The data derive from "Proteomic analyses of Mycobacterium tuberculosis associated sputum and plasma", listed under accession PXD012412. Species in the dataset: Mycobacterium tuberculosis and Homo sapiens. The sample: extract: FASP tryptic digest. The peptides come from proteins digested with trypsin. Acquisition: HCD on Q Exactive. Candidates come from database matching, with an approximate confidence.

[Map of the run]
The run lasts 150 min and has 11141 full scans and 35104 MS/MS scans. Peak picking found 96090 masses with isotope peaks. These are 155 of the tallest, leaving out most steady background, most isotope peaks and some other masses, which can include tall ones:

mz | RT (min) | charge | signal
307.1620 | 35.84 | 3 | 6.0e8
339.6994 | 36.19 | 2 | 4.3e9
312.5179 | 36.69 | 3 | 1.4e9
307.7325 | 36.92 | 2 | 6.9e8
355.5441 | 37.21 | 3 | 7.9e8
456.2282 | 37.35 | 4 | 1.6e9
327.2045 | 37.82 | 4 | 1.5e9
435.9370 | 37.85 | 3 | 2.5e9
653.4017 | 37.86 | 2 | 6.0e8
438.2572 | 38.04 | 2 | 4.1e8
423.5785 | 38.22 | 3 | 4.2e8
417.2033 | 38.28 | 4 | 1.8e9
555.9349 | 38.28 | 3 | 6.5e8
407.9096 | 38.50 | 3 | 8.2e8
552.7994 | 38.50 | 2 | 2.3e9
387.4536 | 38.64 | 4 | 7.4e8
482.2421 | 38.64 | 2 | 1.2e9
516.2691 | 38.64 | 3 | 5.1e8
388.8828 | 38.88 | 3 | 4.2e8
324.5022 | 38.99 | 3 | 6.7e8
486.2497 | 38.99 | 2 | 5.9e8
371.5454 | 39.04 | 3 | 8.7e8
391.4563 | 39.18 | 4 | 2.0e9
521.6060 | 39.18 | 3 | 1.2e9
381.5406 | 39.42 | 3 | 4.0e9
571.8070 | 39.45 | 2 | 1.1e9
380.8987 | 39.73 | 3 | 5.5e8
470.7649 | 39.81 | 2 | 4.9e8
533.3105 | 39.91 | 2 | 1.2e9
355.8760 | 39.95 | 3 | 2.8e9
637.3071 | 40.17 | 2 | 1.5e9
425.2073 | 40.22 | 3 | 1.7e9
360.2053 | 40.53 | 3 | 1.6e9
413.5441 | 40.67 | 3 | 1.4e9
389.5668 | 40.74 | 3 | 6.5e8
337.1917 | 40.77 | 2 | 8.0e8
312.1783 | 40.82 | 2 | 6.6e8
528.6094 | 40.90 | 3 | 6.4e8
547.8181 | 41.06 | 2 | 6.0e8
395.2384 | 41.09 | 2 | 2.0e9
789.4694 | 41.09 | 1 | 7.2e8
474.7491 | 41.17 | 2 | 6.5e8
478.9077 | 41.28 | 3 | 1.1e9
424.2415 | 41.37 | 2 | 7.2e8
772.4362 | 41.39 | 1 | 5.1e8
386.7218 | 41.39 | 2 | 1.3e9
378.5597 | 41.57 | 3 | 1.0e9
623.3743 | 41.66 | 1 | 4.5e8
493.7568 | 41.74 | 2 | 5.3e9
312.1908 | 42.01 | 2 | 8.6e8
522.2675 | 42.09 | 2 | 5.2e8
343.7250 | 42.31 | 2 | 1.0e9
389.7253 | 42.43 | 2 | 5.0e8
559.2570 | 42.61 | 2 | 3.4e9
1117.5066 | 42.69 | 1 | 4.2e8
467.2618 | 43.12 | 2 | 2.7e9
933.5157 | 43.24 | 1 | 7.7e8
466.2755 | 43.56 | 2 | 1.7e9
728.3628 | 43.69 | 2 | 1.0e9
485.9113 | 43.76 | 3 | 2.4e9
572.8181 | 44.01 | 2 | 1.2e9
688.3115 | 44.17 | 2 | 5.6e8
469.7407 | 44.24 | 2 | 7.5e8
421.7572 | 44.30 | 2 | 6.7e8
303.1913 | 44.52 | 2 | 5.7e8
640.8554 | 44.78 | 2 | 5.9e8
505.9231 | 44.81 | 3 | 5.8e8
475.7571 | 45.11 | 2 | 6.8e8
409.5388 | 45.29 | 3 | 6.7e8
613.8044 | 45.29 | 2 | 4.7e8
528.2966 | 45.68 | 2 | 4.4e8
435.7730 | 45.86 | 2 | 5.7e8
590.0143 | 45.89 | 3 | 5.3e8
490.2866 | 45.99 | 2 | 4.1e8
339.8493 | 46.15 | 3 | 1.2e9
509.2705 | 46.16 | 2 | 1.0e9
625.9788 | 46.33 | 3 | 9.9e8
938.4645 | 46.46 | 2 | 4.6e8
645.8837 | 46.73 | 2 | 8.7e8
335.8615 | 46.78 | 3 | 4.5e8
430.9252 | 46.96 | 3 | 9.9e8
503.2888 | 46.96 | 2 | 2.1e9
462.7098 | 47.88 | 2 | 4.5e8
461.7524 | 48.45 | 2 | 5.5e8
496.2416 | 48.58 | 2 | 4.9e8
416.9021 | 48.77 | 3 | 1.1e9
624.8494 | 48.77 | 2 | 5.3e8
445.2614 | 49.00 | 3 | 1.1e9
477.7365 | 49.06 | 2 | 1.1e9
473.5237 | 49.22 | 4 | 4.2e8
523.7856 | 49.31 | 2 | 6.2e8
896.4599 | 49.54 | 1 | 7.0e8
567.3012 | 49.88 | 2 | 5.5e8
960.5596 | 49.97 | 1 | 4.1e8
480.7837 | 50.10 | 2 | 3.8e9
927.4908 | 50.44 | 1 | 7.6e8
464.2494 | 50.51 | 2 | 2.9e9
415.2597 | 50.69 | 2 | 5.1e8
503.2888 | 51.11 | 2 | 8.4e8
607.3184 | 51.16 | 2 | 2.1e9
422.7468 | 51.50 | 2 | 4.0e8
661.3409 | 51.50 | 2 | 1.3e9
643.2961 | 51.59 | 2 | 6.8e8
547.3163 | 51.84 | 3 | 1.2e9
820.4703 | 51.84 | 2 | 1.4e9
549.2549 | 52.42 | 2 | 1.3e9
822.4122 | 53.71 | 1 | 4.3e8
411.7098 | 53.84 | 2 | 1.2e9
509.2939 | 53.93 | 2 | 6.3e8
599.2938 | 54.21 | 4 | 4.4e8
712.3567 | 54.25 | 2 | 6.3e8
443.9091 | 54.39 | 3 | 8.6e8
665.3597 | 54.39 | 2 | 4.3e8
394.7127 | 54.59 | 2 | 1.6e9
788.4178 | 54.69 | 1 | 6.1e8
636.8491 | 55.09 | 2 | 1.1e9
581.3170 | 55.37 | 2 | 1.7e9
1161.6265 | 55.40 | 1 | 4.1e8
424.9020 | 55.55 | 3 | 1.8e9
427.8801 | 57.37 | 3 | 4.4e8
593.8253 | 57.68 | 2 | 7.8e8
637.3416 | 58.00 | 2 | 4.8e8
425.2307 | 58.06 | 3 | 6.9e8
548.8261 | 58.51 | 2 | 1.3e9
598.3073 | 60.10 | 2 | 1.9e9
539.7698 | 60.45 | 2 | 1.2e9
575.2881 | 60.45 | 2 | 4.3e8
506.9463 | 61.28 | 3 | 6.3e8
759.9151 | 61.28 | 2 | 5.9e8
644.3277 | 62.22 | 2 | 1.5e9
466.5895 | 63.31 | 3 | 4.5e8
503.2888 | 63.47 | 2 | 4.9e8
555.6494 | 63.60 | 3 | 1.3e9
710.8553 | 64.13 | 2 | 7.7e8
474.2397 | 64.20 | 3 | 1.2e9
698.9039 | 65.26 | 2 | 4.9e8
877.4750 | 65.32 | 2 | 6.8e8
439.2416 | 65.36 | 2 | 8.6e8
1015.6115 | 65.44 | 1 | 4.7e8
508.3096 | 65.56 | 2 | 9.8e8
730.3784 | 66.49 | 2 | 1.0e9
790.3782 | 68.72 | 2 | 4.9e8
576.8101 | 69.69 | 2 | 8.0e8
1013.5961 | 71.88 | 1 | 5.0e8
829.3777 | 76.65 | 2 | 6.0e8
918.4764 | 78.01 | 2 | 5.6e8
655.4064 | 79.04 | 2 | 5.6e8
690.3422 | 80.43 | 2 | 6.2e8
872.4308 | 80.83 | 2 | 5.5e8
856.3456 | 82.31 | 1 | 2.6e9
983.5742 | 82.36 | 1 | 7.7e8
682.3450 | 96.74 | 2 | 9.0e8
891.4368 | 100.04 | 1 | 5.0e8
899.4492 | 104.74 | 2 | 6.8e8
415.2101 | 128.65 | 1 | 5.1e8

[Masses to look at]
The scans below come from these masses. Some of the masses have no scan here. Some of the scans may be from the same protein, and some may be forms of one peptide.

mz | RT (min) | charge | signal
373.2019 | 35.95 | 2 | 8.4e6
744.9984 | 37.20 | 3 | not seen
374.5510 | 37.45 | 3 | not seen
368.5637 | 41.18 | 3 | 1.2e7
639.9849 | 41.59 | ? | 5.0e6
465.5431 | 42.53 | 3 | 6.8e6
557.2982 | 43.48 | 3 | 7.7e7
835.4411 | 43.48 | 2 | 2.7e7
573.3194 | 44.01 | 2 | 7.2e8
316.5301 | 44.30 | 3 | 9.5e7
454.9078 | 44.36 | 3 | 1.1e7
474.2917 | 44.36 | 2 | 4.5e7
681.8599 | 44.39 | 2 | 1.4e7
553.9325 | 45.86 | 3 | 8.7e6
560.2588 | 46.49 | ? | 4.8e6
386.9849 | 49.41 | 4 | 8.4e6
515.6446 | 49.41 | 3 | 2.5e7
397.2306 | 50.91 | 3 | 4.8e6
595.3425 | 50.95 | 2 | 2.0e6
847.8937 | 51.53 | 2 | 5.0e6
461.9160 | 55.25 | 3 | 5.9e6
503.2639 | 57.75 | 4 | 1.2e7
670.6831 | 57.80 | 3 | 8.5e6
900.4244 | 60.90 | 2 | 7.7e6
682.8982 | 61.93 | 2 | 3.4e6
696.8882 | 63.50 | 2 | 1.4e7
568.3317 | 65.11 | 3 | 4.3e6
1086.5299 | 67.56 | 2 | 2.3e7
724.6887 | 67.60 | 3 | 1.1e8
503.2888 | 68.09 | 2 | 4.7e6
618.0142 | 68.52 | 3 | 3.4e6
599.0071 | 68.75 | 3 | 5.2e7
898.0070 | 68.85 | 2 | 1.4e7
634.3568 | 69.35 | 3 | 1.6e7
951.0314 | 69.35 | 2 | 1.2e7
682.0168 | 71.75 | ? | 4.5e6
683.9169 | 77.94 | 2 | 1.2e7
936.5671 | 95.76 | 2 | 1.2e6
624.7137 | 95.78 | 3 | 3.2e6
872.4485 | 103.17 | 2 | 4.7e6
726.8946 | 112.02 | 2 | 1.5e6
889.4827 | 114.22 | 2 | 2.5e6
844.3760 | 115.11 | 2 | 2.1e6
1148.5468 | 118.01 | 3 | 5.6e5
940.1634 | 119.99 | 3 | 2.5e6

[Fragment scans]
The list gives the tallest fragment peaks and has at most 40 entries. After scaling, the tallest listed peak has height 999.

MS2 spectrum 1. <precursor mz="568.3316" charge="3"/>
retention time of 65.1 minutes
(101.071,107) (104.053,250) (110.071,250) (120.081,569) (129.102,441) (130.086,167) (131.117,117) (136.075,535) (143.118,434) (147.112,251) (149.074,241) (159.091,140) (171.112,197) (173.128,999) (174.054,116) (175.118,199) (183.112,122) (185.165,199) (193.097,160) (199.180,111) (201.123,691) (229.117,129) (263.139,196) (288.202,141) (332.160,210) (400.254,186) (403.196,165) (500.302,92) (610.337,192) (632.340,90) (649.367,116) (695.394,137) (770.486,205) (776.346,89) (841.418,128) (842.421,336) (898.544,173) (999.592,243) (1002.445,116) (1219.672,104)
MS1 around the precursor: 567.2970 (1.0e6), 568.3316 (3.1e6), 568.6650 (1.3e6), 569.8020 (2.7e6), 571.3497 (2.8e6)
Fragment ions: y1 +K at 147.112 | y4 +PGV at 400.254 | y7 +TLR at 770.486 | y8 +Q at 898.544 | y9 +T at 999.592 | y9++ at 500.302 | y11 +GY at 1219.672 | y11++ at 610.337 | y13++ +GL at 695.394 | b2 +SL at 201.123 | y1-H2O at 129.102 | y1-NH3 at 130.086 | b2-H2O at 183.112 | a2 at 173.128 | IG-CO internal at 143.118 | IG internal at 171.112 | imm Q at 101.071 | imm Y at 136.075
Best candidate: SLIGLGYTQTLRPGVK
Estimated probability: 99%
Next best: none

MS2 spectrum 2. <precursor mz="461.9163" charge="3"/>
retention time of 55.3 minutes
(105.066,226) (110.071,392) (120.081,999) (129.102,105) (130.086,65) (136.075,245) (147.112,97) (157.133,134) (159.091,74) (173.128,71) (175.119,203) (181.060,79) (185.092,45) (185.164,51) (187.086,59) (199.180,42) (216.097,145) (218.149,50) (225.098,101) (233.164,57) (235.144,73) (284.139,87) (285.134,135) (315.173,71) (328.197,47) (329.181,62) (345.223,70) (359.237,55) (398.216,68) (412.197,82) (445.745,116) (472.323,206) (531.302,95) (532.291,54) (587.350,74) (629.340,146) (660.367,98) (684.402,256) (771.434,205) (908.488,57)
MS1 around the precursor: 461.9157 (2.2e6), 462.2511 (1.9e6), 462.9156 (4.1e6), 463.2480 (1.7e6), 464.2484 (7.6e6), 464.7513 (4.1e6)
Fragment ions: y1 +R at 175.119 | y3 +AI at 359.237 | y4 +L at 472.323 | y5 +D at 587.350 | y6 +P at 684.402 | y7 +S at 771.434 | y8 +H at 908.488 | b2 +SQ at 216.097 | b3 +I at 329.181 | y8-H2O++ at 445.745 | SP internal at 185.092 | HS internal at 225.098 | FH internal at 285.134 | IFH internal at 398.216 | imm H at 110.071 | imm F at 120.081
Best candidate: SQIFHSPDLAIR
Estimated probability: 99%
Next best: none

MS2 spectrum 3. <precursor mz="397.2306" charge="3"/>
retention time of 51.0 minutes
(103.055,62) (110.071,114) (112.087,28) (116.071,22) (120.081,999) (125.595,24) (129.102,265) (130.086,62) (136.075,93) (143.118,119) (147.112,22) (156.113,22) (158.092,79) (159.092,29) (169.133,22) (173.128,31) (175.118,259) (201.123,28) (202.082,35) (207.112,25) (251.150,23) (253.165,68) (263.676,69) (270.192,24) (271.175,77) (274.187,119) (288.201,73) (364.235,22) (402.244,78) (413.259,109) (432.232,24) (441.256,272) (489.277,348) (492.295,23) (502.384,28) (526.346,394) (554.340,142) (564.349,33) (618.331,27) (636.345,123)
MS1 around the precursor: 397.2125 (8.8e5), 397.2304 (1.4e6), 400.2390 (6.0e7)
Fragment ions: y1 +R at 175.118 | y2 +L at 288.201 | y3 +N at 402.244 | y4 +S at 489.277 | y5 +F at 636.345 | b2 +LR at 270.192 | b5 +GGG at 441.256 | b6 +I at 554.340 | y1-NH3 at 158.092 | y2-NH3 at 271.175 | y5-H2O at 618.331 | b2-NH3 at 253.165 | a5 at 413.259 | a6 at 526.346 | SN internal at 202.082 | imm R-NH3 at 112.087 | imm F at 120.081
Best candidate: LRGGGIFSNLR
Estimated probability: 99%
Next best: none

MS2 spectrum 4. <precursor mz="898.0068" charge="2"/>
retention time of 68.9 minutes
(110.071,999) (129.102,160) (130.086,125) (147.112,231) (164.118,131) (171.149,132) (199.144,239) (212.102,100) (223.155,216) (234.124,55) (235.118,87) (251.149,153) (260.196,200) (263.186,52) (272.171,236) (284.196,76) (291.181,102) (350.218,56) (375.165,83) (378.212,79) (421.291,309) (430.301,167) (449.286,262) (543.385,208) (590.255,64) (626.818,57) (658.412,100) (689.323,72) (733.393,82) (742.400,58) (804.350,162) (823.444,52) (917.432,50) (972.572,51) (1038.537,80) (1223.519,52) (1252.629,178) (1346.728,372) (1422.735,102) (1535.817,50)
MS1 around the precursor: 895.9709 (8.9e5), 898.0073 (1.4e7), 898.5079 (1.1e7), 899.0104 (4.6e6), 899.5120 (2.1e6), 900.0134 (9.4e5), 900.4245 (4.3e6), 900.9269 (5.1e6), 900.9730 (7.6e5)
Fragment ions: y1 +K at 147.112 | y2 +I at 260.196 | y4 +GL at 430.301 | y5 +I at 543.385 | y6 +D at 658.412 | y9 +SQV at 972.572 | y12 +PNY at 1346.728 | y13++ +H at 742.400 | b2 +VV at 199.144 | b4 +LH at 449.286 | b7 +PNY at 823.444 | b9 +SQ at 1038.537 | b11 +VD at 1252.629 | b11++ at 626.818 | b13 +IG at 1422.735 | b14 +L at 1535.817 | y1-H2O at 129.102 | y1-NH3 at 130.086 | y13-H2O++ at 733.393 | a2 at 171.149 | a4 at 421.291 | PN internal at 212.102 | LH-CO internal at 223.155 | HP internal at 235.118 | LH internal at 251.149 | IGL internal at 284.196 | VLH internal at 350.218 | PNY internal at 375.165 | PNYSQ internal at 590.255 | PNYSQV internal at 689.323 | imm H at 110.071
Best candidate: VVLHPNYSQVDIGLIK
Estimated probability: 99%
Next best: none

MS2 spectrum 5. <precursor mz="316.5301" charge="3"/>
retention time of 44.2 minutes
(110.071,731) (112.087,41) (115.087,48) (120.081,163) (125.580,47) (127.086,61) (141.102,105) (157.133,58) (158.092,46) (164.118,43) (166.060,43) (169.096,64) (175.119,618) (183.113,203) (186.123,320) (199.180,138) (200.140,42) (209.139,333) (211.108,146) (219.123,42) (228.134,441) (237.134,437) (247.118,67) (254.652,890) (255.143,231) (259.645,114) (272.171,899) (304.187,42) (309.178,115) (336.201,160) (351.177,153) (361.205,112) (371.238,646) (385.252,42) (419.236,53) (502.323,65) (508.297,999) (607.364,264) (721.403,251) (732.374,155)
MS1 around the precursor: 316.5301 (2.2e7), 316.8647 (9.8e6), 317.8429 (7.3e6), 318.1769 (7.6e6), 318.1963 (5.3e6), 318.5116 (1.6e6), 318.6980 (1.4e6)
Fragment ions: y1 +R at 175.119 | y2 +P at 272.171 | y3 +V at 371.238 | y3++ at 186.123 | y4 +H at 508.297 | y4++ at 254.652 | y5 +V at 607.364 | y5++ at 304.187 | y6 +N at 721.403 | y6++ at 361.205 | y1-NH3 at 158.092 | y2-NH3 at 255.143 | a2 at 199.180 | LN-CO internal at 200.140 | VH-CO internal at 209.139 | LN internal at 228.134 | VH internal at 237.134 | VHV internal at 336.201 | NVH internal at 351.177 | imm H at 110.071 | imm R-NH3 at 112.087
Best candidate: ILNVHVPR
Estimated probability: 99%
Next best: none

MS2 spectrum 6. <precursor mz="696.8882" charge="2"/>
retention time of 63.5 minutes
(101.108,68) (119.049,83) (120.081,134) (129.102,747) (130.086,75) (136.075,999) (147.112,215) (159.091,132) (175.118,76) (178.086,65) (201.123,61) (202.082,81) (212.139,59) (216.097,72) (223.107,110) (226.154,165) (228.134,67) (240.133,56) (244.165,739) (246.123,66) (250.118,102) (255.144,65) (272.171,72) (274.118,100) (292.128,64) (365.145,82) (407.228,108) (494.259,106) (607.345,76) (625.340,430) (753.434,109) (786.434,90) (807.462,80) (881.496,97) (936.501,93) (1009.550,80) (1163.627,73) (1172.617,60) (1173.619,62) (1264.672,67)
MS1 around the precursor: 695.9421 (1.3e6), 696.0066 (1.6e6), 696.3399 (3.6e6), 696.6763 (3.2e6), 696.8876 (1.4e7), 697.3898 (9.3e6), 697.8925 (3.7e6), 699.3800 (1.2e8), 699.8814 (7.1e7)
Fragment ions: y1 +K at 147.112 | y2 +P at 244.165 | y3 +Y at 407.228 | y4 +S at 494.259 | y5 +L at 607.345 | y7 +SI at 807.462 | y8 +E at 936.501 | y10 +NL at 1163.627 | y11 +T at 1264.672 | b7 at 786.434 | y1-H2O at 129.102 | y1-NH3 at 130.086 | y2-H2O at 226.154 | b2-H2O at 212.139 | a1 at 101.108 | SI internal at 201.123 | TN internal at 216.097 | NL internal at 228.134 | imm Y at 136.075
Best candidate: KTNLESILSYPK
Estimated probability: 99%
Next best: none

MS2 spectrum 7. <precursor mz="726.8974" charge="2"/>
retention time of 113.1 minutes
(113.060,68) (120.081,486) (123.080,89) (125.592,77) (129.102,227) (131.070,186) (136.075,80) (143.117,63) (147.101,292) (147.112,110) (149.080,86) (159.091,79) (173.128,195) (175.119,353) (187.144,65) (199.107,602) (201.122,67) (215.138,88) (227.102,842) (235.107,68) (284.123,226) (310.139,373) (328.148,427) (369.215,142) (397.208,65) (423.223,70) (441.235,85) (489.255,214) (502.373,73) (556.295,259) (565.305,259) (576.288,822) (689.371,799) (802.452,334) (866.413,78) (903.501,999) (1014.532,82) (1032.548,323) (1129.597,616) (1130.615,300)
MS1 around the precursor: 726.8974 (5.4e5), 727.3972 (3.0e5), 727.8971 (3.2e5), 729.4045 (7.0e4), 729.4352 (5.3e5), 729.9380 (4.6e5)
Fragment ions: y1 +R at 175.119 | y3 +WQ at 489.255 | y4 +S at 576.288 | y5 +L at 689.371 | y6 +L at 802.452 | y7 +T at 903.501 | y8 +E at 1032.548 | y9 +P at 1129.597 | y9++ at 565.305 | y8-H2O at 1014.532 | y9-H2O++ at 556.295 | LS-CO internal at 173.128 | TL-CO internal at 187.144 | PE-CO internal at 199.107 | LS internal at 201.122 | TL internal at 215.138 | PE internal at 227.102 | PET-H2O internal at 310.139 | PET internal at 328.148 | IPET internal at 441.235 | imm W at 159.091
Best candidate: [-17.0265]-QVIPETLLSWQR
Estimated probability: 99%
Next best: none

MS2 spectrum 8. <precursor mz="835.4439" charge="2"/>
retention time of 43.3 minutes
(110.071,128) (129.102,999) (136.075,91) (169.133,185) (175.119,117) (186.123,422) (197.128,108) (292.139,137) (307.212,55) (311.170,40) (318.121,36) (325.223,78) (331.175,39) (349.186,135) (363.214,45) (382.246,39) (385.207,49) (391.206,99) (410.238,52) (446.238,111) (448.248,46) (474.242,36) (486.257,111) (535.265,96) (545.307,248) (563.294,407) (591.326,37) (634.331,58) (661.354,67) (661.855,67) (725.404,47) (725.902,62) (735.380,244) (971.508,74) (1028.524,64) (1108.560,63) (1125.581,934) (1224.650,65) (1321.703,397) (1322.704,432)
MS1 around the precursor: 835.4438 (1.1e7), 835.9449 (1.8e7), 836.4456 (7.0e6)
Fragment ions: y1 +R at 175.119 | y4 +SIC[+57.0215] at 535.265 | y5 +V at 634.331 | y6 +T at 735.380 | y8 +HV at 971.508 | y8++ at 486.257 | y9 +G at 1028.524 | y10 +P at 1125.581 | y10++ at 563.294 | y11 +V at 1224.650 | y12 +P at 1321.703 | y12++ at 661.354 | y13++ +K at 725.404 | b3 +YGK at 349.186 | b4 +P at 446.238 | b5 +V at 545.307 | y2-NH3 at 318.121 | y10-NH3 at 1108.560 | b3-H2O at 331.175 | PV-CO internal at 169.133 | GK internal at 186.123 | PV internal at 197.128 | PGH internal at 292.139 | KPV internal at 325.223 | GKPV internal at 382.246 | VPGH internal at 391.206 | PGHVTV internal at 591.326 | imm H at 110.071 | imm Y at 136.075 | y12++ M+1 at 661.855 | y13++ M+1 at 725.902 | y12 M+1 at 1322.704
Best candidate: YGKPVPGHVTVSIC[+57.0215]R
Estimated probability: 99%
Next best: none

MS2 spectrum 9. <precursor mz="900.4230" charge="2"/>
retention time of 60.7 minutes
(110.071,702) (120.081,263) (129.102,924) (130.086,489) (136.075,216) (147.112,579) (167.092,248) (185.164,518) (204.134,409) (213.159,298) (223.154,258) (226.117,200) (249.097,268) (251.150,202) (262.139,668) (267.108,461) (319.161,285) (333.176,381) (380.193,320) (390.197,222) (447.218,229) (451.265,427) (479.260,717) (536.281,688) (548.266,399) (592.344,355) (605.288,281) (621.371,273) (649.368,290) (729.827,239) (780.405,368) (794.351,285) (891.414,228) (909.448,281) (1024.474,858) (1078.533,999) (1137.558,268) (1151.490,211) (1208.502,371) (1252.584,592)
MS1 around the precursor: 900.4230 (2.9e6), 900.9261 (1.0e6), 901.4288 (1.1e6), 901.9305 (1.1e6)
Fragment ions: y1 +K at 147.112 | y2 +D at 262.139 | y3 +A at 333.176 | y4 +N at 447.218 | y5 +T at 548.266 | y10 at 1151.490 | y12++ +H[+57.0215]I at 729.827 | y13++ +E at 794.351 | b2 +VI at 213.159 | b4 +EH[+57.0215] at 536.281 | b5 +I at 649.368 | b6 +M at 780.405 | b7 +E at 909.448 | b8 +D at 1024.474 | b9 +L at 1137.558 | b10 +D at 1252.584 | y1-H2O at 129.102 | y1-NH3 at 130.086 | a2 at 185.164 | a5 at 621.371 | imm H at 110.071
Best candidate: VIEH[+57.0215]IMEDLDTNADK
Estimated probability: 40%
Next best: VIEHIME[+57.0215]DLDTNADK 20%; VIEHIM[+57.0215]EDLDTNADK 15%; none of these 25%
Positional isomers that this scan does not fully resolve.

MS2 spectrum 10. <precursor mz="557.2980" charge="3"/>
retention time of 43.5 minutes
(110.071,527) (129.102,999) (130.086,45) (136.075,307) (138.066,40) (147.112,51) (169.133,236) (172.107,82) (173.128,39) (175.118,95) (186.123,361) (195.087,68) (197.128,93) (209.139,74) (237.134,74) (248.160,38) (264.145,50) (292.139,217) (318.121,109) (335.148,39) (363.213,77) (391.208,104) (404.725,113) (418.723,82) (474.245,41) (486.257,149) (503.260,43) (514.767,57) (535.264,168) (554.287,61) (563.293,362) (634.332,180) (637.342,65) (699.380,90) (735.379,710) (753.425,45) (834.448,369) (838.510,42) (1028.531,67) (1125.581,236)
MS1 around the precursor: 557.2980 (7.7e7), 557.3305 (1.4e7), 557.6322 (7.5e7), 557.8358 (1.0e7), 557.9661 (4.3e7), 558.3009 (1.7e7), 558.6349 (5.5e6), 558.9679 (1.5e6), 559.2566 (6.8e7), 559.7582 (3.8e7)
Same neutral mass as scan 8, in a different charge state and at about the same time. Recurring here: that scan's y1, y4, y5, y6, y8++, y9, y10 and y10++.
Fragment ions: y1 +R at 175.118 | y2 +C[+57.0215] at 335.148 | y4 +SI at 535.264 | y5 +V at 634.332 | y6 +T at 735.379 | y7 +V at 834.448 | y8++ +H at 486.257 | y9 +G at 1028.531 | y9++ at 514.767 | y10 +P at 1125.581 | y10++ at 563.293 | b7 at 699.380 | b8++ +H at 418.723 | y2-NH3 at 318.121 | y10-H2O++ at 554.287 | PV-CO internal at 169.133 | GK internal at 186.123 | GH internal at 195.087 | PV internal at 197.128 | HV-CO internal at 209.139 | HV internal at 237.134 | PGH internal at 292.139 | VPGH internal at 391.208 | imm H at 110.071 | imm Y at 136.075
Best candidate: YGKPVPGHVTVSIC[+57.0215]R
Estimated probability: 99%
Next best: none

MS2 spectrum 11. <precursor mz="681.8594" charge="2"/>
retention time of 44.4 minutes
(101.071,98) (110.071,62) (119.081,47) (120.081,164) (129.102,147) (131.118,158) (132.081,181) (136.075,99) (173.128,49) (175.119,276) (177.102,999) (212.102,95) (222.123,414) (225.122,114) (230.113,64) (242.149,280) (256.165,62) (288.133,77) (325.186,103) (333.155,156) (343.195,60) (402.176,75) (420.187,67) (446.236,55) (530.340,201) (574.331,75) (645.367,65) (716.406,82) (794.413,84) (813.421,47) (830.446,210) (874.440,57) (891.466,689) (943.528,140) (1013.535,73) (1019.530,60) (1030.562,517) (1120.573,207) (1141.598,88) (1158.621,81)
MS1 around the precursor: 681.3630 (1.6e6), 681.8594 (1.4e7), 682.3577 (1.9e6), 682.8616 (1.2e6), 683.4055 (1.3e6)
Fragment ions: y1 +R at 175.119 | y4 +INK at 530.340 | y5 +D at 645.367 | y6 +A at 716.406 | y7 +N at 830.446 | y8 +L at 943.528 | y9 +S at 1030.562 | y10 +Q at 1158.621 | b2 +[+57.0215]-FQ at 333.155 | b3 +S at 420.187 | y7-NH3 at 813.421 | y9-NH3 at 1013.535 | y10-NH3 at 1141.598 | b3-H2O at 402.176 | a1 at 177.102 | imm Q at 101.071 | imm F at 120.081
Best candidate: [+57.0215]-FQSLNADINKR
Estimated probability: 85%
Next best: none of these 15%

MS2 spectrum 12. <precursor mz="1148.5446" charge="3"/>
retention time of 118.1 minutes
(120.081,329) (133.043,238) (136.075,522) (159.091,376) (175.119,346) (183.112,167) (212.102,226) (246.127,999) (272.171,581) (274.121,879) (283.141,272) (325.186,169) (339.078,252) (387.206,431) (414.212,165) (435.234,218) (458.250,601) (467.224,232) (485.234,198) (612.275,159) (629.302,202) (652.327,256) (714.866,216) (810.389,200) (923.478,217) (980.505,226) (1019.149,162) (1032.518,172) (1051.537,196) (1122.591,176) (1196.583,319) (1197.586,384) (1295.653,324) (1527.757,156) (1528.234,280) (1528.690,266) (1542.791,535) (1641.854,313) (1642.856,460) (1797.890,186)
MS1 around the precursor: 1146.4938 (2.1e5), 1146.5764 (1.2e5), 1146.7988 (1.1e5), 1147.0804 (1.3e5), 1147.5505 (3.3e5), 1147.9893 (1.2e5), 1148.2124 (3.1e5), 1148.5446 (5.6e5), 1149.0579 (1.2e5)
Fragment ions: nothing assigned
Best candidate: unidentified

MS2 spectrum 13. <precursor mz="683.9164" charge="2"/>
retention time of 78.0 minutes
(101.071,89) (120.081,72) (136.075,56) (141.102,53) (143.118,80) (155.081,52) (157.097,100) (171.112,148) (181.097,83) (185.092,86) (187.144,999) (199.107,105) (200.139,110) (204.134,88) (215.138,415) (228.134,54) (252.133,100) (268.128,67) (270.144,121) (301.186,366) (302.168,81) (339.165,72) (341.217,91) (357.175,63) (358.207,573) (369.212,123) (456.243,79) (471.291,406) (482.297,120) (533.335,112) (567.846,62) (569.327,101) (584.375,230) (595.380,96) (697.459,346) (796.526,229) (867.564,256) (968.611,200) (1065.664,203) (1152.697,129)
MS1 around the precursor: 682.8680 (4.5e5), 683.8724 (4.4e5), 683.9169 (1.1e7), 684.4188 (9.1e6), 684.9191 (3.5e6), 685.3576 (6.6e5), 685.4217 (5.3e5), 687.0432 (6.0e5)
Fragment ions: b2-H2O at 155.081
Best candidate: ATVILHAVRIDR isolated at M+3
Estimated probability: 60%
Next best: RALRELGSVPLR 15%; none of these 25%
Different peptides fit this precursor.

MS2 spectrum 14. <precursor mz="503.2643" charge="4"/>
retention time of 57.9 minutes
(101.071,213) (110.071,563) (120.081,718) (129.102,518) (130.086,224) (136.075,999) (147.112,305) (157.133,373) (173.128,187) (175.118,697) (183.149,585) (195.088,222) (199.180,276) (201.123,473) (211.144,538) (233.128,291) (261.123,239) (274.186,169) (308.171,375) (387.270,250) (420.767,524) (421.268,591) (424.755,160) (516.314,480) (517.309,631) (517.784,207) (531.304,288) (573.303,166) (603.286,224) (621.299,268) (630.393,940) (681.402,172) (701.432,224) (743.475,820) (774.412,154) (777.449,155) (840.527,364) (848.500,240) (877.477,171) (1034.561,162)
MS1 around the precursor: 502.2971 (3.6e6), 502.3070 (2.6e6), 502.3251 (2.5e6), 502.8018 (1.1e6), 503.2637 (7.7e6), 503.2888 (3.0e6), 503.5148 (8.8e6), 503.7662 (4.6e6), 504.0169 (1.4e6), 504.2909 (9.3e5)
Fragment ions: y1 +R at 175.118 | y2 +V at 274.186 | y3 +L at 387.270 | y4 +E at 516.314 | y5 +K[+57.0215] at 701.432 | y6 +F at 848.500 | y6++ at 424.755 | y8 +GE at 1034.561 | y8++ at 517.784 | b3 +LGH at 308.171 | b6 +PDT at 621.299 | y9-NH3++ at 573.303 | b6-H2O at 603.286 | imm Q at 101.071 | imm H at 110.071 | imm F at 120.081
Best candidate: LGHPDTLNQGEFK[+57.0215]ELVR
Estimated probability: 85%
Next best: none of these 15%

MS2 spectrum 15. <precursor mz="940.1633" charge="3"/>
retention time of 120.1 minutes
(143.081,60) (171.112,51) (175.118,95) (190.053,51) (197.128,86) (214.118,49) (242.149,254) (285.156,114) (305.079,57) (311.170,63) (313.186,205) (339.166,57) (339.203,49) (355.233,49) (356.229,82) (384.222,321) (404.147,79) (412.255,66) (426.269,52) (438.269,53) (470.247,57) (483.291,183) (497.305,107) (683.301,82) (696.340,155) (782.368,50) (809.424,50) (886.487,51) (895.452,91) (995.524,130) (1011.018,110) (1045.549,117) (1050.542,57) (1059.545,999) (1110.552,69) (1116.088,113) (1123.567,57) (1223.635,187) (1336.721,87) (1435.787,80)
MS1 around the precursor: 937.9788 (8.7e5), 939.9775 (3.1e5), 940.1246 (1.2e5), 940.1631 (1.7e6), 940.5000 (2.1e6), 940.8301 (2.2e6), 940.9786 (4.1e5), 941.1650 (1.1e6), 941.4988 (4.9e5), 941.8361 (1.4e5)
Fragment ions: y1 +R at 175.118 | y11 at 1223.635 | y17++ at 1011.018 | y18++ +P at 1059.545 | b1 +[+57.0215]-L at 171.112 | b2 +A at 242.149 | b19++ at 1123.567 | y18-H2O++ at 1050.542 | AVN internal at 285.156
Best candidate: [+57.0215]-LAVNM[+15.9949]VPFPRLHFFMPGFAPLTSR
Estimated probability: 40%
Next best: none of these 60%

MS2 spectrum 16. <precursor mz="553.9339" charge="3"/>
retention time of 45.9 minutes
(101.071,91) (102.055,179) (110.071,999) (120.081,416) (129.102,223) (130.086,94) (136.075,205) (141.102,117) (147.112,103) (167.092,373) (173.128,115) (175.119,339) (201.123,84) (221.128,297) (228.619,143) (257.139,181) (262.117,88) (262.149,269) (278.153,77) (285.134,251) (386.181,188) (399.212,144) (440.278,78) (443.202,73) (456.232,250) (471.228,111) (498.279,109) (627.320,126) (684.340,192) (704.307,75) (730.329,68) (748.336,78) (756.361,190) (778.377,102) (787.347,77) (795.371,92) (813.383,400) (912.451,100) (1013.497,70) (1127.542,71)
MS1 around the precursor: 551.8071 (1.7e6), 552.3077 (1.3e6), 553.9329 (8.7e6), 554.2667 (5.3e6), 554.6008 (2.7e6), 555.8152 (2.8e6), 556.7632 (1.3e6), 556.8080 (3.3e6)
Fragment ions: y1 +R at 175.119 | y2 +S at 262.149 | y3 +H[+57.0215] at 456.232 | y3++ at 228.619 | y4++ +V at 278.153 | y5 +E at 684.340 | y6 +E at 813.383 | y7 +V at 912.451 | y8 +T at 1013.497 | y9 +N at 1127.542 | y11+++ +HF at 471.228 | b3 +TFH at 386.181 | b6 +FNT at 748.336 | y6-H2O at 795.371 | b6-H2O at 730.329 | a2 at 221.128 | TV-CO internal at 173.128 | TV internal at 201.123 | FH-CO internal at 257.139 | FN internal at 262.117 | FH internal at 285.134 | imm E at 102.055 | imm H at 110.071 | imm F at 120.081
Best candidate: TFHFNTVEEVH[+57.0215]SR
Estimated probability: 60%
Next best: TFHFNTVEE[+57.0215]VHSR 5%; TFHFNTVE[+57.0215]EVHSR 5%; none of these 30%
Positional isomers that this scan does not fully resolve.

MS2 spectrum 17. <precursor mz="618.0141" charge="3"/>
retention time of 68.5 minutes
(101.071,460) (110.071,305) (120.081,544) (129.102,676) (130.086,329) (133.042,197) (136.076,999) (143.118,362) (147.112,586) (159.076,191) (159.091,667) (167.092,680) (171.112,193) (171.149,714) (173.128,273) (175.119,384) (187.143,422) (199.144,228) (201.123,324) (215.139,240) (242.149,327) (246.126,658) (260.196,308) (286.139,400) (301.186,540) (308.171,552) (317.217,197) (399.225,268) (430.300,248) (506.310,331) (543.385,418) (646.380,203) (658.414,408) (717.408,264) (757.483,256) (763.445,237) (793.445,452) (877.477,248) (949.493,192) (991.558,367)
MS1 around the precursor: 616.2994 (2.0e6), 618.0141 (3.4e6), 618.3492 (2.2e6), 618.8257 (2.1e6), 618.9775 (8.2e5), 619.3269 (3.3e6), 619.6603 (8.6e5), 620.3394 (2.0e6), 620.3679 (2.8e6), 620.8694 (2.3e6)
Relative to scan 4, this peptide measures about 57.02 Da heavier. The peaks in common include that scan's b2, y1, y2, y4, y5 and y6. Moved by the same mass: that scan's b4 to 506.310.
Fragment ions: y1 +K at 147.112 | y2 +I at 260.196 | y3++ +L at 187.143 | y4 +G at 430.300 | y5 +I at 543.385 | y6 +D at 658.414 | y7 +V at 757.483 | b2 +VV at 199.144 | b4 +LH[+57.0215] at 506.310 | b6 +PN at 717.408 | y1-H2O at 129.102 | y1-NH3 at 130.086 | b8-H2O at 949.493 | a2 at 171.149 | DIG internal at 286.139 | DIGL internal at 399.225 | imm Q at 101.071 | imm H at 110.071 | imm Y at 136.076
Best candidate: VVLH[+57.0215]PNYSQVDIGLIK
Estimated probability: 70%
Next best: none of these 30%

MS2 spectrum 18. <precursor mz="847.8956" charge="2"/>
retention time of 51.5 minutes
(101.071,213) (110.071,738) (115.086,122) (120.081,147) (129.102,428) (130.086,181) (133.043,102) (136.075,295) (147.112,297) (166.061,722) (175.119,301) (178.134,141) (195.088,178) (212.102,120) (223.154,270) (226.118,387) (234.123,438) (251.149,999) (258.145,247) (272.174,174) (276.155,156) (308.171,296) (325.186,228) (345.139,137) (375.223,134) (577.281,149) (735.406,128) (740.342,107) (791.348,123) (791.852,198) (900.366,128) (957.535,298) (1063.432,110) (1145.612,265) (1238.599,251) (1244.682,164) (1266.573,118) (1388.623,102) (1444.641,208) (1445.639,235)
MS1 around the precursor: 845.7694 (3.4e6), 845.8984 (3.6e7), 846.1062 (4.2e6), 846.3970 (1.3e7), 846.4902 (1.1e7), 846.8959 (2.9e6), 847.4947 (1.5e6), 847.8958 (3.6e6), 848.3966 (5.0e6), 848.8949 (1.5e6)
Fragment ions: y1 +K at 147.112 | y2 +E at 276.155 | y3 +V at 375.223 | y5 +SD at 577.281 | y6 +Y at 740.342 | y7 +C[+57.0215] at 900.366 | y8 +Y at 1063.432 | y12 at 1444.641 | y13++ +H at 791.348 | b2 +IH at 251.149 | b3 +G at 308.171 | y1-H2O at 129.102 | y1-NH3 at 130.086 | y2-H2O at 258.145 | a2 at 223.154 | HG internal at 195.088 | PN internal at 212.102 | PNL internal at 325.186 | imm H at 110.071 | imm C(cam) at 133.043 | imm Y at 136.075 | y13++ M+1 at 791.852 | y12 M+1 at 1445.639
Best candidate: IHGPNLYC[+57.0215]YSDVEK
Estimated probability: 99%
Next best: none

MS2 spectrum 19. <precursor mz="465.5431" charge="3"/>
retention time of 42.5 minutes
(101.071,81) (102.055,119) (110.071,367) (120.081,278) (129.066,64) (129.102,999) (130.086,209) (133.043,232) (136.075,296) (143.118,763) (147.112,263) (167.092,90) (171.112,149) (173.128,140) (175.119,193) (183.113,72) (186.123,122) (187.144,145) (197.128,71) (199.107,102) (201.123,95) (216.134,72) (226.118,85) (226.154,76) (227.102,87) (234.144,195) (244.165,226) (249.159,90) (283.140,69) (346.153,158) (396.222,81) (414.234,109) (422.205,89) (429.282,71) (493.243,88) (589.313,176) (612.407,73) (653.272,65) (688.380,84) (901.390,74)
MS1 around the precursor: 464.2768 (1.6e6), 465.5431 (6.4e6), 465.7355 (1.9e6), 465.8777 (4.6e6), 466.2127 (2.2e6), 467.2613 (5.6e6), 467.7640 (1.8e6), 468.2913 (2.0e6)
Fragment ions: y1 +K at 147.112 | y2 +S at 234.144 | y4 +GM at 422.205 | y5 +A at 493.243 | y6 +C[+57.0215] at 653.272 | y8 +TF at 901.390 | y1-H2O at 129.102 | y1-NH3 at 130.086 | y2-H2O at 216.134 | imm E at 102.055 | imm H at 110.071 | imm F at 120.081 | imm C(cam) at 133.043
Best candidate: LNEHTFC[+57.0215]AGMSK
Estimated probability: 99%
Next best: none

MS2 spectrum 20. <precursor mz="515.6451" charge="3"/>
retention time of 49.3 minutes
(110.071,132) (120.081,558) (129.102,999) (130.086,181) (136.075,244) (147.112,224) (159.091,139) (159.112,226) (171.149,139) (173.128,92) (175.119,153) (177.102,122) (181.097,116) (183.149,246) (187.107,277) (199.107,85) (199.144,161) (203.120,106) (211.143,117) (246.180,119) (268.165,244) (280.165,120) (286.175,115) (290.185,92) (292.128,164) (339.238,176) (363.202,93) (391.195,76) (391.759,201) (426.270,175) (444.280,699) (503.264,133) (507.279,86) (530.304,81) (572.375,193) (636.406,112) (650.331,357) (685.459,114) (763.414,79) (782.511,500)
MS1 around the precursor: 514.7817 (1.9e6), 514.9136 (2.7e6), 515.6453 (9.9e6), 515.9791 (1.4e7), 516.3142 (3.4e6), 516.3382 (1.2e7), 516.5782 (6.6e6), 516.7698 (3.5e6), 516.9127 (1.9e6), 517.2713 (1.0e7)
Fragment ions: y1 +K at 147.112 | y2 +V at 246.180 | y4 +PT at 444.280 | y5 +K at 572.375 | y6 +L at 685.459 | y7 +P at 782.511 | y7++ at 391.759 | b5 at 503.264 | b6 +F at 650.331 | b7 +I at 763.414 | y1-H2O at 129.102 | y1-NH3 at 130.086 | y4-H2O at 426.270 | VS-CO internal at 159.112 | PT-H2O internal at 181.097 | IP-CO internal at 183.149 | VS internal at 187.107 | PT internal at 199.107 | IP internal at 211.143 | SGF internal at 292.128 | PLK internal at 339.238 | VSGF internal at 391.195 | PLKPTV internal at 636.406 | imm F at 120.081
Best candidate: KMVSGFIPLKPTVK
Estimated probability: 99%
Next best: none

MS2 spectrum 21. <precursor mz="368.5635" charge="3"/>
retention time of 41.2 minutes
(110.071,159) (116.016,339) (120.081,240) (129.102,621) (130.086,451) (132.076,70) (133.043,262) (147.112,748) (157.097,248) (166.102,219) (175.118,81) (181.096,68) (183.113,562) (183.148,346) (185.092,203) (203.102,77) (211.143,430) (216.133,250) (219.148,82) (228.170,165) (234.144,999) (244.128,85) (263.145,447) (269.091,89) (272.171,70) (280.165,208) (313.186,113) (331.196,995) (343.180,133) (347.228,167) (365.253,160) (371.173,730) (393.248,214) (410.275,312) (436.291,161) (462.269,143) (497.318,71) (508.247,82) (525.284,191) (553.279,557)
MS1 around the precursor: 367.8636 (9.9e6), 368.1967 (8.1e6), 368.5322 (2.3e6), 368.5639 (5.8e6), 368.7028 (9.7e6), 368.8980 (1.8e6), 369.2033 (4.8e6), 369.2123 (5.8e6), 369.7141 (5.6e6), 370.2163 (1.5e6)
Fragment ions: y1 +R at 175.118 | y2 +P at 272.171 | b4 at 497.318 | imm H at 110.071
Best candidate: RILNVHVPR
Estimated probability: 35%
Next best: none of these 65%

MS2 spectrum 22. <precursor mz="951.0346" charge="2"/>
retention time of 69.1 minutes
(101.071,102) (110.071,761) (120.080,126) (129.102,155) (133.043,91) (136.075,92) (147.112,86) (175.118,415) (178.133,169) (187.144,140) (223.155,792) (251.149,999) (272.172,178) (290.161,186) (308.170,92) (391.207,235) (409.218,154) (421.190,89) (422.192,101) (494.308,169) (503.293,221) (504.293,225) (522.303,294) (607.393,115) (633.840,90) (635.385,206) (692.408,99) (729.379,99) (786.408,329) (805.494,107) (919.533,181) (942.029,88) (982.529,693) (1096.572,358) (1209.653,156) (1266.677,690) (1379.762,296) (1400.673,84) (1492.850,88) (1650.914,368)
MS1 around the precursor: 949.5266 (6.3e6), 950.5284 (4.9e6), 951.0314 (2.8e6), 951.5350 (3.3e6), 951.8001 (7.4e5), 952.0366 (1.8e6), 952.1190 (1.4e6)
Fragment ions: y1 +R at 175.118 | y4 +SQI at 503.293 | y7 +GPE at 786.408 | y9 +PV at 982.529 | y10 +N at 1096.572 | y11 +L at 1209.653 | y12 +G at 1266.677 | y12++ at 633.840 | y13 +I at 1379.762 | y14 +L at 1492.850 | y16 +GT at 1650.914 | b2 +HL at 251.149 | b3 +G at 308.170 | b4 +T at 409.218 | b5 +L at 522.303 | b6 +I at 635.385 | b7 +G at 692.408 | b8 +L at 805.494 | b9 +N at 919.533 | b3-H2O at 290.161 | b4-H2O at 391.207 | b5-H2O at 504.293 | a2 at 223.155 | a5 at 494.308 | a6 at 607.393 | prec-H2O++ at 942.029 | imm Q at 101.071 | imm H at 110.071
Best candidate: HLGTLIGLNPVGPESQIR
Estimated probability: 99%
Next best: none

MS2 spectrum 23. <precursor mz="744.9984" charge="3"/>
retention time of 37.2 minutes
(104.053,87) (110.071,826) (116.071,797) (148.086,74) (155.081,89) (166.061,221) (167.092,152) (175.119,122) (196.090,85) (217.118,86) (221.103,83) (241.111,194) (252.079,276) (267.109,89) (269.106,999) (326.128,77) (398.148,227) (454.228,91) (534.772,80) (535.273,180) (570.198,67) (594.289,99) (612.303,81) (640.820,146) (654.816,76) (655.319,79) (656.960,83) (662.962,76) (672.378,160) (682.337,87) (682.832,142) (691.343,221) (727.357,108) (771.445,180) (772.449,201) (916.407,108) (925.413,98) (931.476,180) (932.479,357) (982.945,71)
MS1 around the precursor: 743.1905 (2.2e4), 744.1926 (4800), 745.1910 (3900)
Fragment ions: y1 +P at 116.071 | y2 +T at 217.118 | y8 at 727.357 | y19++ at 982.945 | b2 +MH at 269.106 | b3 +E at 398.148 | b5 +GD at 570.198 | y7-H2O at 612.303 | y13-NH3++ at 682.337 | a2 at 241.111 | GP internal at 155.081 | HE internal at 267.109 | PGLGE internal at 454.228 | imm M at 104.053 | imm H at 110.071
Best candidate: MHEGDEGPGH[+57.0215]HHKPGLGEGTP
Estimated probability: 10%
Next best: MHEGDEGPGHH[+57.0215]HKPGLGEGTP 10%; MHEGDEGPGHHH[+57.0215]KPGLGEGTP 10%; none of these 70%
Positional isomers that this scan does not fully resolve.

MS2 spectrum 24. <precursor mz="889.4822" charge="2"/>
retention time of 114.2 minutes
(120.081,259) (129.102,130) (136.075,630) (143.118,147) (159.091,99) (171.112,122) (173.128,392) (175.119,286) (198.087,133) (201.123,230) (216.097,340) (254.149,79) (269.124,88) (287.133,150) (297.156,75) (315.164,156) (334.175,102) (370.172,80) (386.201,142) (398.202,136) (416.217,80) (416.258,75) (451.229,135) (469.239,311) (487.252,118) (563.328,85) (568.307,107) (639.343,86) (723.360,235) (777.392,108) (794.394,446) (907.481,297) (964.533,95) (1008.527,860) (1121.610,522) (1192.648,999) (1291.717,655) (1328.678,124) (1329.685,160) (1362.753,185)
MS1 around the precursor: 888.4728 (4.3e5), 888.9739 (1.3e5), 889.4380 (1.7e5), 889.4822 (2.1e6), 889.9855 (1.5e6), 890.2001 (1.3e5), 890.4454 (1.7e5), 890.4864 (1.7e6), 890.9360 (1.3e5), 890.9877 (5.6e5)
Fragment ions: y1 +R at 175.119 | y4 +GLA at 416.258 | y5 +F at 563.328 | y6 +C[+57.0215] at 723.360 | y7 +A at 794.394 | y8 +L at 907.481 | y9 +T at 1008.527 | y10 +I at 1121.610 | y11 +A at 1192.648 | y12 +V at 1291.717 | y13 +A at 1362.753 | b2 +TV at 201.123 | b3 +N at 315.164 | b4 +T at 416.217 | b5 +A at 487.252 | b3-H2O at 297.156 | b4-H2O at 398.202 | b5-H2O at 469.239 | b6-H2O at 568.307 | b7-H2O at 639.343 | a2 at 173.128 | AV-CO internal at 143.118 | AV internal at 171.112 | NT-H2O internal at 198.087 | NT internal at 216.097 | NTA-H2O internal at 269.124 | NTA internal at 287.133 | VNTA internal at 386.201 | imm F at 120.081
Best candidate: TVNTAVAITLAC[+57.0215]FGLAR
Estimated probability: 99%
Next best: none

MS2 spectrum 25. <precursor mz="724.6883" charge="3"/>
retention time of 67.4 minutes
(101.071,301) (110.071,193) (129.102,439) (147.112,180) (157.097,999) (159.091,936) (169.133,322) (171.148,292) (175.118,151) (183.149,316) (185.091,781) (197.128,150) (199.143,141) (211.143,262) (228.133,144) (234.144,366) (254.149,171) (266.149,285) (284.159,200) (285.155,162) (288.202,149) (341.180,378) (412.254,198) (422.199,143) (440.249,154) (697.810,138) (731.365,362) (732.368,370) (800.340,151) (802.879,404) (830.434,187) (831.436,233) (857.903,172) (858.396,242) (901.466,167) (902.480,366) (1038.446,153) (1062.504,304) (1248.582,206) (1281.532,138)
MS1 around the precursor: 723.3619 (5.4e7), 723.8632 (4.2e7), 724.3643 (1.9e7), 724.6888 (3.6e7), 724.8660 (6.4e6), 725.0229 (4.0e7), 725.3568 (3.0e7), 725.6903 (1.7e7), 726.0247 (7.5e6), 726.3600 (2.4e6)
Fragment ions: y1 +K at 147.112 | y2 +S at 234.144 | y7 at 800.340 | y9 +HT at 1038.446 | y11 +NE at 1281.532 | y12++ +L at 697.810 | y14++ +PI at 802.879 | b2 +SP at 185.091 | b3 +V at 284.159 | b4 +G at 341.180 | b5 +V at 440.249 | y1-H2O at 129.102 | y15-H2O++ at 857.903 | y15-NH3++ at 858.396 | b3-H2O at 266.149 | a2 at 157.097 | a5 at 412.254 | PV-CO internal at 169.133 | PI-CO internal at 183.149 | PV internal at 197.128 | PI internal at 211.143 | VQ internal at 228.133 | PVG internal at 254.149 | GVQ internal at 285.155 | imm Q at 101.071 | imm H at 110.071
Best candidate: SPVGVQPILNEHTFC[+57.0215]AGMSK
Estimated probability: 99%
Next best: none

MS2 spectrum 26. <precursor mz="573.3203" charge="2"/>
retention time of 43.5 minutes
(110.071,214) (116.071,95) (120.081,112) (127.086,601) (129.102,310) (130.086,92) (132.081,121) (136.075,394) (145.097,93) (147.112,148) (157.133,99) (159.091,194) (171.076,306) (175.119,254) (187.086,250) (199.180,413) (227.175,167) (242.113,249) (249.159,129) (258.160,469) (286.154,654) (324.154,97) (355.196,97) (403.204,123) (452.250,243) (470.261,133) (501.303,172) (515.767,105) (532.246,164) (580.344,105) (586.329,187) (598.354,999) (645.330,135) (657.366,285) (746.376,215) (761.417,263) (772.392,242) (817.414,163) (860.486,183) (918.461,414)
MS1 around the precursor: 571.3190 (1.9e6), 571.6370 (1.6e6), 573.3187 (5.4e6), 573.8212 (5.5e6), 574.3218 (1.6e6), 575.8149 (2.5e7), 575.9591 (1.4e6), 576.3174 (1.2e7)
Fragment ions: y1 +K at 147.112 | y4 +PEK at 501.303 | y5 +P at 598.354 | y6 +Y at 761.417 | y7 +V at 860.486 | b2 +VW at 286.154 | y1-H2O at 129.102 | y1-NH3 at 130.086 | y5-H2O at 580.344 | a2 at 258.160 | PPE internal at 324.154 | PEK internal at 355.196 | PPEK internal at 452.250 | imm Y at 136.075 | imm W at 159.091
Best candidate: VWVYPPEKK
Estimated probability: 99%
Next best: none
Another precursor seems to contribute: ILTATIENNR/2 at m/z 572.82, with y1 at 175.119 | b2 at 227.175 | y3 at 403.204 | y4 at 532.246 | y5 at 645.330 | y6 at 746.376 | y7 at 817.414 | y8 at 918.461

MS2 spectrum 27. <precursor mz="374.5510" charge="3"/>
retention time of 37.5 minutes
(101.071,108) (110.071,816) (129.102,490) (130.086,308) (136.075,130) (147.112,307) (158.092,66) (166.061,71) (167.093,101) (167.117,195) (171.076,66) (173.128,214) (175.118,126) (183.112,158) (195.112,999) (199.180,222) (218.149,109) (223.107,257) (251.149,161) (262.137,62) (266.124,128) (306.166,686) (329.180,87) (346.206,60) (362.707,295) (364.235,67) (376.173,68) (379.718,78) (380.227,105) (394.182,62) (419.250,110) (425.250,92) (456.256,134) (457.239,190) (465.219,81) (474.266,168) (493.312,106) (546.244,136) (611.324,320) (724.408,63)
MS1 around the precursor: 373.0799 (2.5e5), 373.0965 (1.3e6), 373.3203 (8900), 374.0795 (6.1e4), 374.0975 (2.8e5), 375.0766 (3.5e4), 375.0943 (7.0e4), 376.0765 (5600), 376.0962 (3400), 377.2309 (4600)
Fragment ions: y1 +K at 147.112 | y3++ +EG at 167.093 | b2 +HL at 251.149 | b3 +L at 364.235 | b6++ +LVD at 346.206 | y1-H2O at 129.102 | y1-NH3 at 130.086 | imm H at 110.071
Best candidate: HLLLVDPEGK isolated at M+1
Estimated probability: 75%
Next best: AAKEVEKFAK isolated at M+1 5%; none of these 20%
Different peptides fit this precursor.

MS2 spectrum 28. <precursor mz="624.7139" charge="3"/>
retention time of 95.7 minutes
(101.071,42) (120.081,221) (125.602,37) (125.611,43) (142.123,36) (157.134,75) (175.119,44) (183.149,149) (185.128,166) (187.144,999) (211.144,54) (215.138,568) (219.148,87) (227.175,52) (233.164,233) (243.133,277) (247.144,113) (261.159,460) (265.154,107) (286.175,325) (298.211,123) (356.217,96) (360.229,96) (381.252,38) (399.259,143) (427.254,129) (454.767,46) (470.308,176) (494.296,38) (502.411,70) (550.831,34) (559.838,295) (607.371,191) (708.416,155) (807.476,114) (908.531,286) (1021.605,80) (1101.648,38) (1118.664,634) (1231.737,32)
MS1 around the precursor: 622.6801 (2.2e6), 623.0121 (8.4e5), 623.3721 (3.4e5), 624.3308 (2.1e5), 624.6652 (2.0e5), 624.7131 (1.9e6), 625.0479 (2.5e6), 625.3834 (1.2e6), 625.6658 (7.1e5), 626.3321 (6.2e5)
Fragment ions: y1 +R at 175.119 | y4 +PVV at 470.308 | y5 +H at 607.371 | y6 +T at 708.416 | y7 +V at 807.476 | y8 +T at 908.531 | y8++ at 454.767 | y9 +L at 1021.605 | y10 +P at 1118.664 | y10++ at 559.838 | y11 +I at 1231.737 | b2 +TI at 215.138 | b3 +A at 286.175 | b4 +L at 399.259 | y10-NH3 at 1101.648 | y10-H2O++ at 550.831 | b4-H2O at 381.252 | a2 at 187.144 | IA-CO internal at 157.134 | IP-CO internal at 183.149 | IA internal at 185.128 | IP internal at 211.144 | LL internal at 227.175 | LE internal at 243.133 | IAL internal at 298.211 | LLE internal at 356.217 | ALLE internal at 427.254
Best candidate: TIALLEIPLTVTHPVVR
Estimated probability: 99%
Next best: none

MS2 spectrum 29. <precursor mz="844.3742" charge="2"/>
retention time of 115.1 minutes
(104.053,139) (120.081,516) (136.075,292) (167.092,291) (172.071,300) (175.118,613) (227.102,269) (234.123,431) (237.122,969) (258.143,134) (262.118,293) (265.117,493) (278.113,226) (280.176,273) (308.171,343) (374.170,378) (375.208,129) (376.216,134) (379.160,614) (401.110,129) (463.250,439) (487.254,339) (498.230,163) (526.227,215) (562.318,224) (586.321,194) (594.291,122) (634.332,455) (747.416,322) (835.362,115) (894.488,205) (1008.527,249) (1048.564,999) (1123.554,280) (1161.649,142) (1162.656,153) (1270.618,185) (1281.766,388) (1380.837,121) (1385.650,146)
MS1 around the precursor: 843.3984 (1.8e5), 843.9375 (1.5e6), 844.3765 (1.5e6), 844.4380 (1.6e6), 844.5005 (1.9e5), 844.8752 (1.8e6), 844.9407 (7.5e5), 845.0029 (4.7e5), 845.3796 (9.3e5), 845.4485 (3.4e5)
Fragment ions: y1 +R at 175.118 | y5 at 634.332 | y6 +I at 747.416 | y7 +F at 894.488 | y8 +N at 1008.527 | y9 +D at 1123.554 | y10 +F at 1270.618 | y11 +D at 1385.650 | b2 +GN at 172.071 | b4-NH3 at 401.110 | imm M at 104.053 | imm F at 120.081
Best candidate: GNMDFDNFISC[+57.0215]LVR
Estimated probability: 90%
Next best: none

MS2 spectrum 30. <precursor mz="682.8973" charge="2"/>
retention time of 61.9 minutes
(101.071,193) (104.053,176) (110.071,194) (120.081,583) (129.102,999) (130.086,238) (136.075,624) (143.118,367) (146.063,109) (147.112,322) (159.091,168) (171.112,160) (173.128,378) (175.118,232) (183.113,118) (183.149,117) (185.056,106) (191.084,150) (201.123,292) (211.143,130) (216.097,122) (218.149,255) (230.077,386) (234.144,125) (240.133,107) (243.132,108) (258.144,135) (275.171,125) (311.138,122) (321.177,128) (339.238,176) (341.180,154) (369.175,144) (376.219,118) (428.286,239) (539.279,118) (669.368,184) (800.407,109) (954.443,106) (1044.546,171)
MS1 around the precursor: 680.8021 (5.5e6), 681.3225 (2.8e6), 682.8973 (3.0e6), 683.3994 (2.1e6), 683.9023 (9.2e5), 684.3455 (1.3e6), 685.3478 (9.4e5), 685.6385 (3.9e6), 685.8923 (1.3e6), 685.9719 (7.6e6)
Fragment ions: y2 +KA at 218.149 | y4 +PL at 428.286 | b2 +QS at 216.097 | y2-NH3 at 201.123 | b4-NH3 at 369.175 | a1 at 101.071 | SGL-H2O internal at 240.133 | SGL internal at 258.144 | IKP internal at 339.238 | imm F at 120.081 | imm Y at 136.075
Best candidate: QSGLYFIKPLKA
Estimated probability: 30%
Next best: none of these 70%

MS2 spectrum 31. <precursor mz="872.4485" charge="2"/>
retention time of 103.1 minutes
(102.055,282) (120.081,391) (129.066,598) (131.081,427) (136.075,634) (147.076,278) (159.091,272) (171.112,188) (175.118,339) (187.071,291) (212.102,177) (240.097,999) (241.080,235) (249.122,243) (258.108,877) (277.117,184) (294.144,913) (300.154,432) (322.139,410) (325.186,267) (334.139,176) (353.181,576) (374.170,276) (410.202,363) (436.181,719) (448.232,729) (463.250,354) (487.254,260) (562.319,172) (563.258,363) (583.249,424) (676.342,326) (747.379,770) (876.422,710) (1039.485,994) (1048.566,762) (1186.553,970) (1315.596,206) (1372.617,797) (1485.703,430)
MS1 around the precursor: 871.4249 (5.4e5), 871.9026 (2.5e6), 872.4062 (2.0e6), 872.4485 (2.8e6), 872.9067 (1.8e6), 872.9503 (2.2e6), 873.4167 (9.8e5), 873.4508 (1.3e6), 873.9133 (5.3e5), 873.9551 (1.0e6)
Fragment ions: y4 at 463.250 | y5 +V at 562.319 | y9 at 1048.566 | b2 +[+57.0215]-TY at 322.139 | b3 +N at 436.181 | b4 +F at 583.249 | a1 at 131.081 | a2 at 294.144 | PEF internal at 374.170 | FLPE internal at 487.254 | imm E at 102.055 | imm F at 120.081 | imm Y at 136.075
Best candidate: [+57.0215]-TYNFLPEFLVSTQK
Estimated probability: 40%
Next best: none of these 60%

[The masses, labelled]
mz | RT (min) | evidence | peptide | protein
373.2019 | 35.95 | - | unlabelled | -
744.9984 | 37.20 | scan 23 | MHEGDEGPGH[+57.0215]HHKPGLGEGTP (only a guess) | S100A9, if the peptide is right
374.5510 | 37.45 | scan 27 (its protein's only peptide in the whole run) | HLLLVDPEGK isolated at M+1 (uncertain) | SHC4, if the peptide is right (rests on one peptide)
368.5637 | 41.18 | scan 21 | RILNVHVPR (only a guess) | BPIFB2, if the peptide is right
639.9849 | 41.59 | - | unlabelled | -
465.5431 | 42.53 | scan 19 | LNEHTFC[+57.0215]AGMSK | HP
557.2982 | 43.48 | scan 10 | YGKPVPGHVTVSIC[+57.0215]R | A2M
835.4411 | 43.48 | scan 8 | YGKPVPGHVTVSIC[+57.0215]R | A2M
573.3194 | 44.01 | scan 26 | VWVYPPEKK | HPX
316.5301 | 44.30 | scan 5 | ILNVHVPR | BPIFB2
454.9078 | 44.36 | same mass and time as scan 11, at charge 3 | [+57.0215]-FQSLNADINKR | SERPINB1
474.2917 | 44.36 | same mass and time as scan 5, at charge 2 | ILNVHVPR | BPIFB2
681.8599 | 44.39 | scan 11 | [+57.0215]-FQSLNADINKR | SERPINB1
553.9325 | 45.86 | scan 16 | TFHFNTVEEVH[+57.0215]SR (uncertain) | SERPINB1, if the peptide is right
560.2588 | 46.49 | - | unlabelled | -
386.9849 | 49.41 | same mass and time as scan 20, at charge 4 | KMVSGFIPLKPTVK | A2M (or a close relative)
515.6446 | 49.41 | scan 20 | KMVSGFIPLKPTVK | A2M (or a close relative)
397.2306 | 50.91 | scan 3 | LRGGGIFSNLR | CD177
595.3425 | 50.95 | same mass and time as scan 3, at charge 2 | LRGGGIFSNLR | CD177
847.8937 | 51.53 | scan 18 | IHGPNLYC[+57.0215]YSDVEK | HPX
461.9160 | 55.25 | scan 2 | SQIFHSPDLAIR | SERPING1
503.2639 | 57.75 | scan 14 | LGHPDTLNQGEFK[+57.0215]ELVR | S100A9
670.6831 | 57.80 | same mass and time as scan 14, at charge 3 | LGHPDTLNQGEFK[+57.0215]ELVR | S100A9
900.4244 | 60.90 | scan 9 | VIEH[+57.0215]IMEDLDTNADK (only a guess) | S100A9, if the peptide is right
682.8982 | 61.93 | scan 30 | QSGLYFIKPLKA (only a guess) | FGG, if the peptide is right
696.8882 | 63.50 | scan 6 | KTNLESILSYPK | SERPING1
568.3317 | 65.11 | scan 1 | SLIGLGYTQTLRPGVK | VDAC3
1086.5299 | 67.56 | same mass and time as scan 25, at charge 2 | SPVGVQPILNEHTFC[+57.0215]AGMSK | HP
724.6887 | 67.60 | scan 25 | SPVGVQPILNEHTFC[+57.0215]AGMSK | HP
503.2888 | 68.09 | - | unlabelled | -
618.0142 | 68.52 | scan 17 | VVLH[+57.0215]PNYSQVDIGLIK (uncertain) | HP, if the peptide is right
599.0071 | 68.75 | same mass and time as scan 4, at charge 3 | VVLHPNYSQVDIGLIK | HP
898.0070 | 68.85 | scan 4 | VVLHPNYSQVDIGLIK | HP
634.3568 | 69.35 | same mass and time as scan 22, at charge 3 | HLGTLIGLNPVGPESQIR | BPIFB2
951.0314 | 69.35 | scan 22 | HLGTLIGLNPVGPESQIR | BPIFB2
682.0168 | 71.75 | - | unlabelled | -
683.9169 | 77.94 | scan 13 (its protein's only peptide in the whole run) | ATVILHAVRIDR isolated at M+3 (uncertain) | UNC45B, if the peptide is right (rests on one peptide)
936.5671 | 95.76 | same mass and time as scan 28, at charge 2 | TIALLEIPLTVTHPVVR | A2M
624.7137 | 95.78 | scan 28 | TIALLEIPLTVTHPVVR | A2M
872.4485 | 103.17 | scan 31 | [+57.0215]-TYNFLPEFLVSTQK (only a guess) | SERPINB1, if the peptide is right
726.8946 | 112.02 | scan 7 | [-17.0265]-QVIPETLLSWQR | PLBD1
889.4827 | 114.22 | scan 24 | TVNTAVAITLAC[+57.0215]FGLAR | ARG1
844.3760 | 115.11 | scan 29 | GNMDFDNFISC[+57.0215]LVR | CAPNS1
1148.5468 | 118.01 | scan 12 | unlabelled | -
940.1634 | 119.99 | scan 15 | [+57.0215]-LAVNM[+15.9949]VPFPRLHFFMPGFAPLTSR (only a guess) | TUBB (or a close relative), if the peptide is right

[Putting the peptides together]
- Scans 2 and 6: 2 peptides of Plasma protease C1 inhibitor (SERPING1, P05155). These scans cover residues 190-201 and 222-233 of its 500 residues.
- Scans 4, 19 and 25: 3 peptides of Haptoglobin (HP, P00738). These scans cover residues 236-251 and 326-345 of its 406 residues. Scan 17 may belong here too.
- Scans 5 and 22: 2 peptides of BPI fold-containing family B member 2 (BPIFB2, Q8N4F0). These scans cover residues 71-78 and 187-204 of its 458 residues. Scan 21 may belong here too.
- Scans 8, 10, 20 and 28: 3 peptides of Alpha-2-macroglobulin (A2M, P01023). These scans cover residues 256-270, 1106-1122 and 1384-1397 of its 1474 residues. 1 of the peptides could also come from a close relative.
- Scans 18 and 26: 2 peptides of Hemopexin (HPX, P02790). These scans cover residues 116-124 and 428-441 of its 462 residues.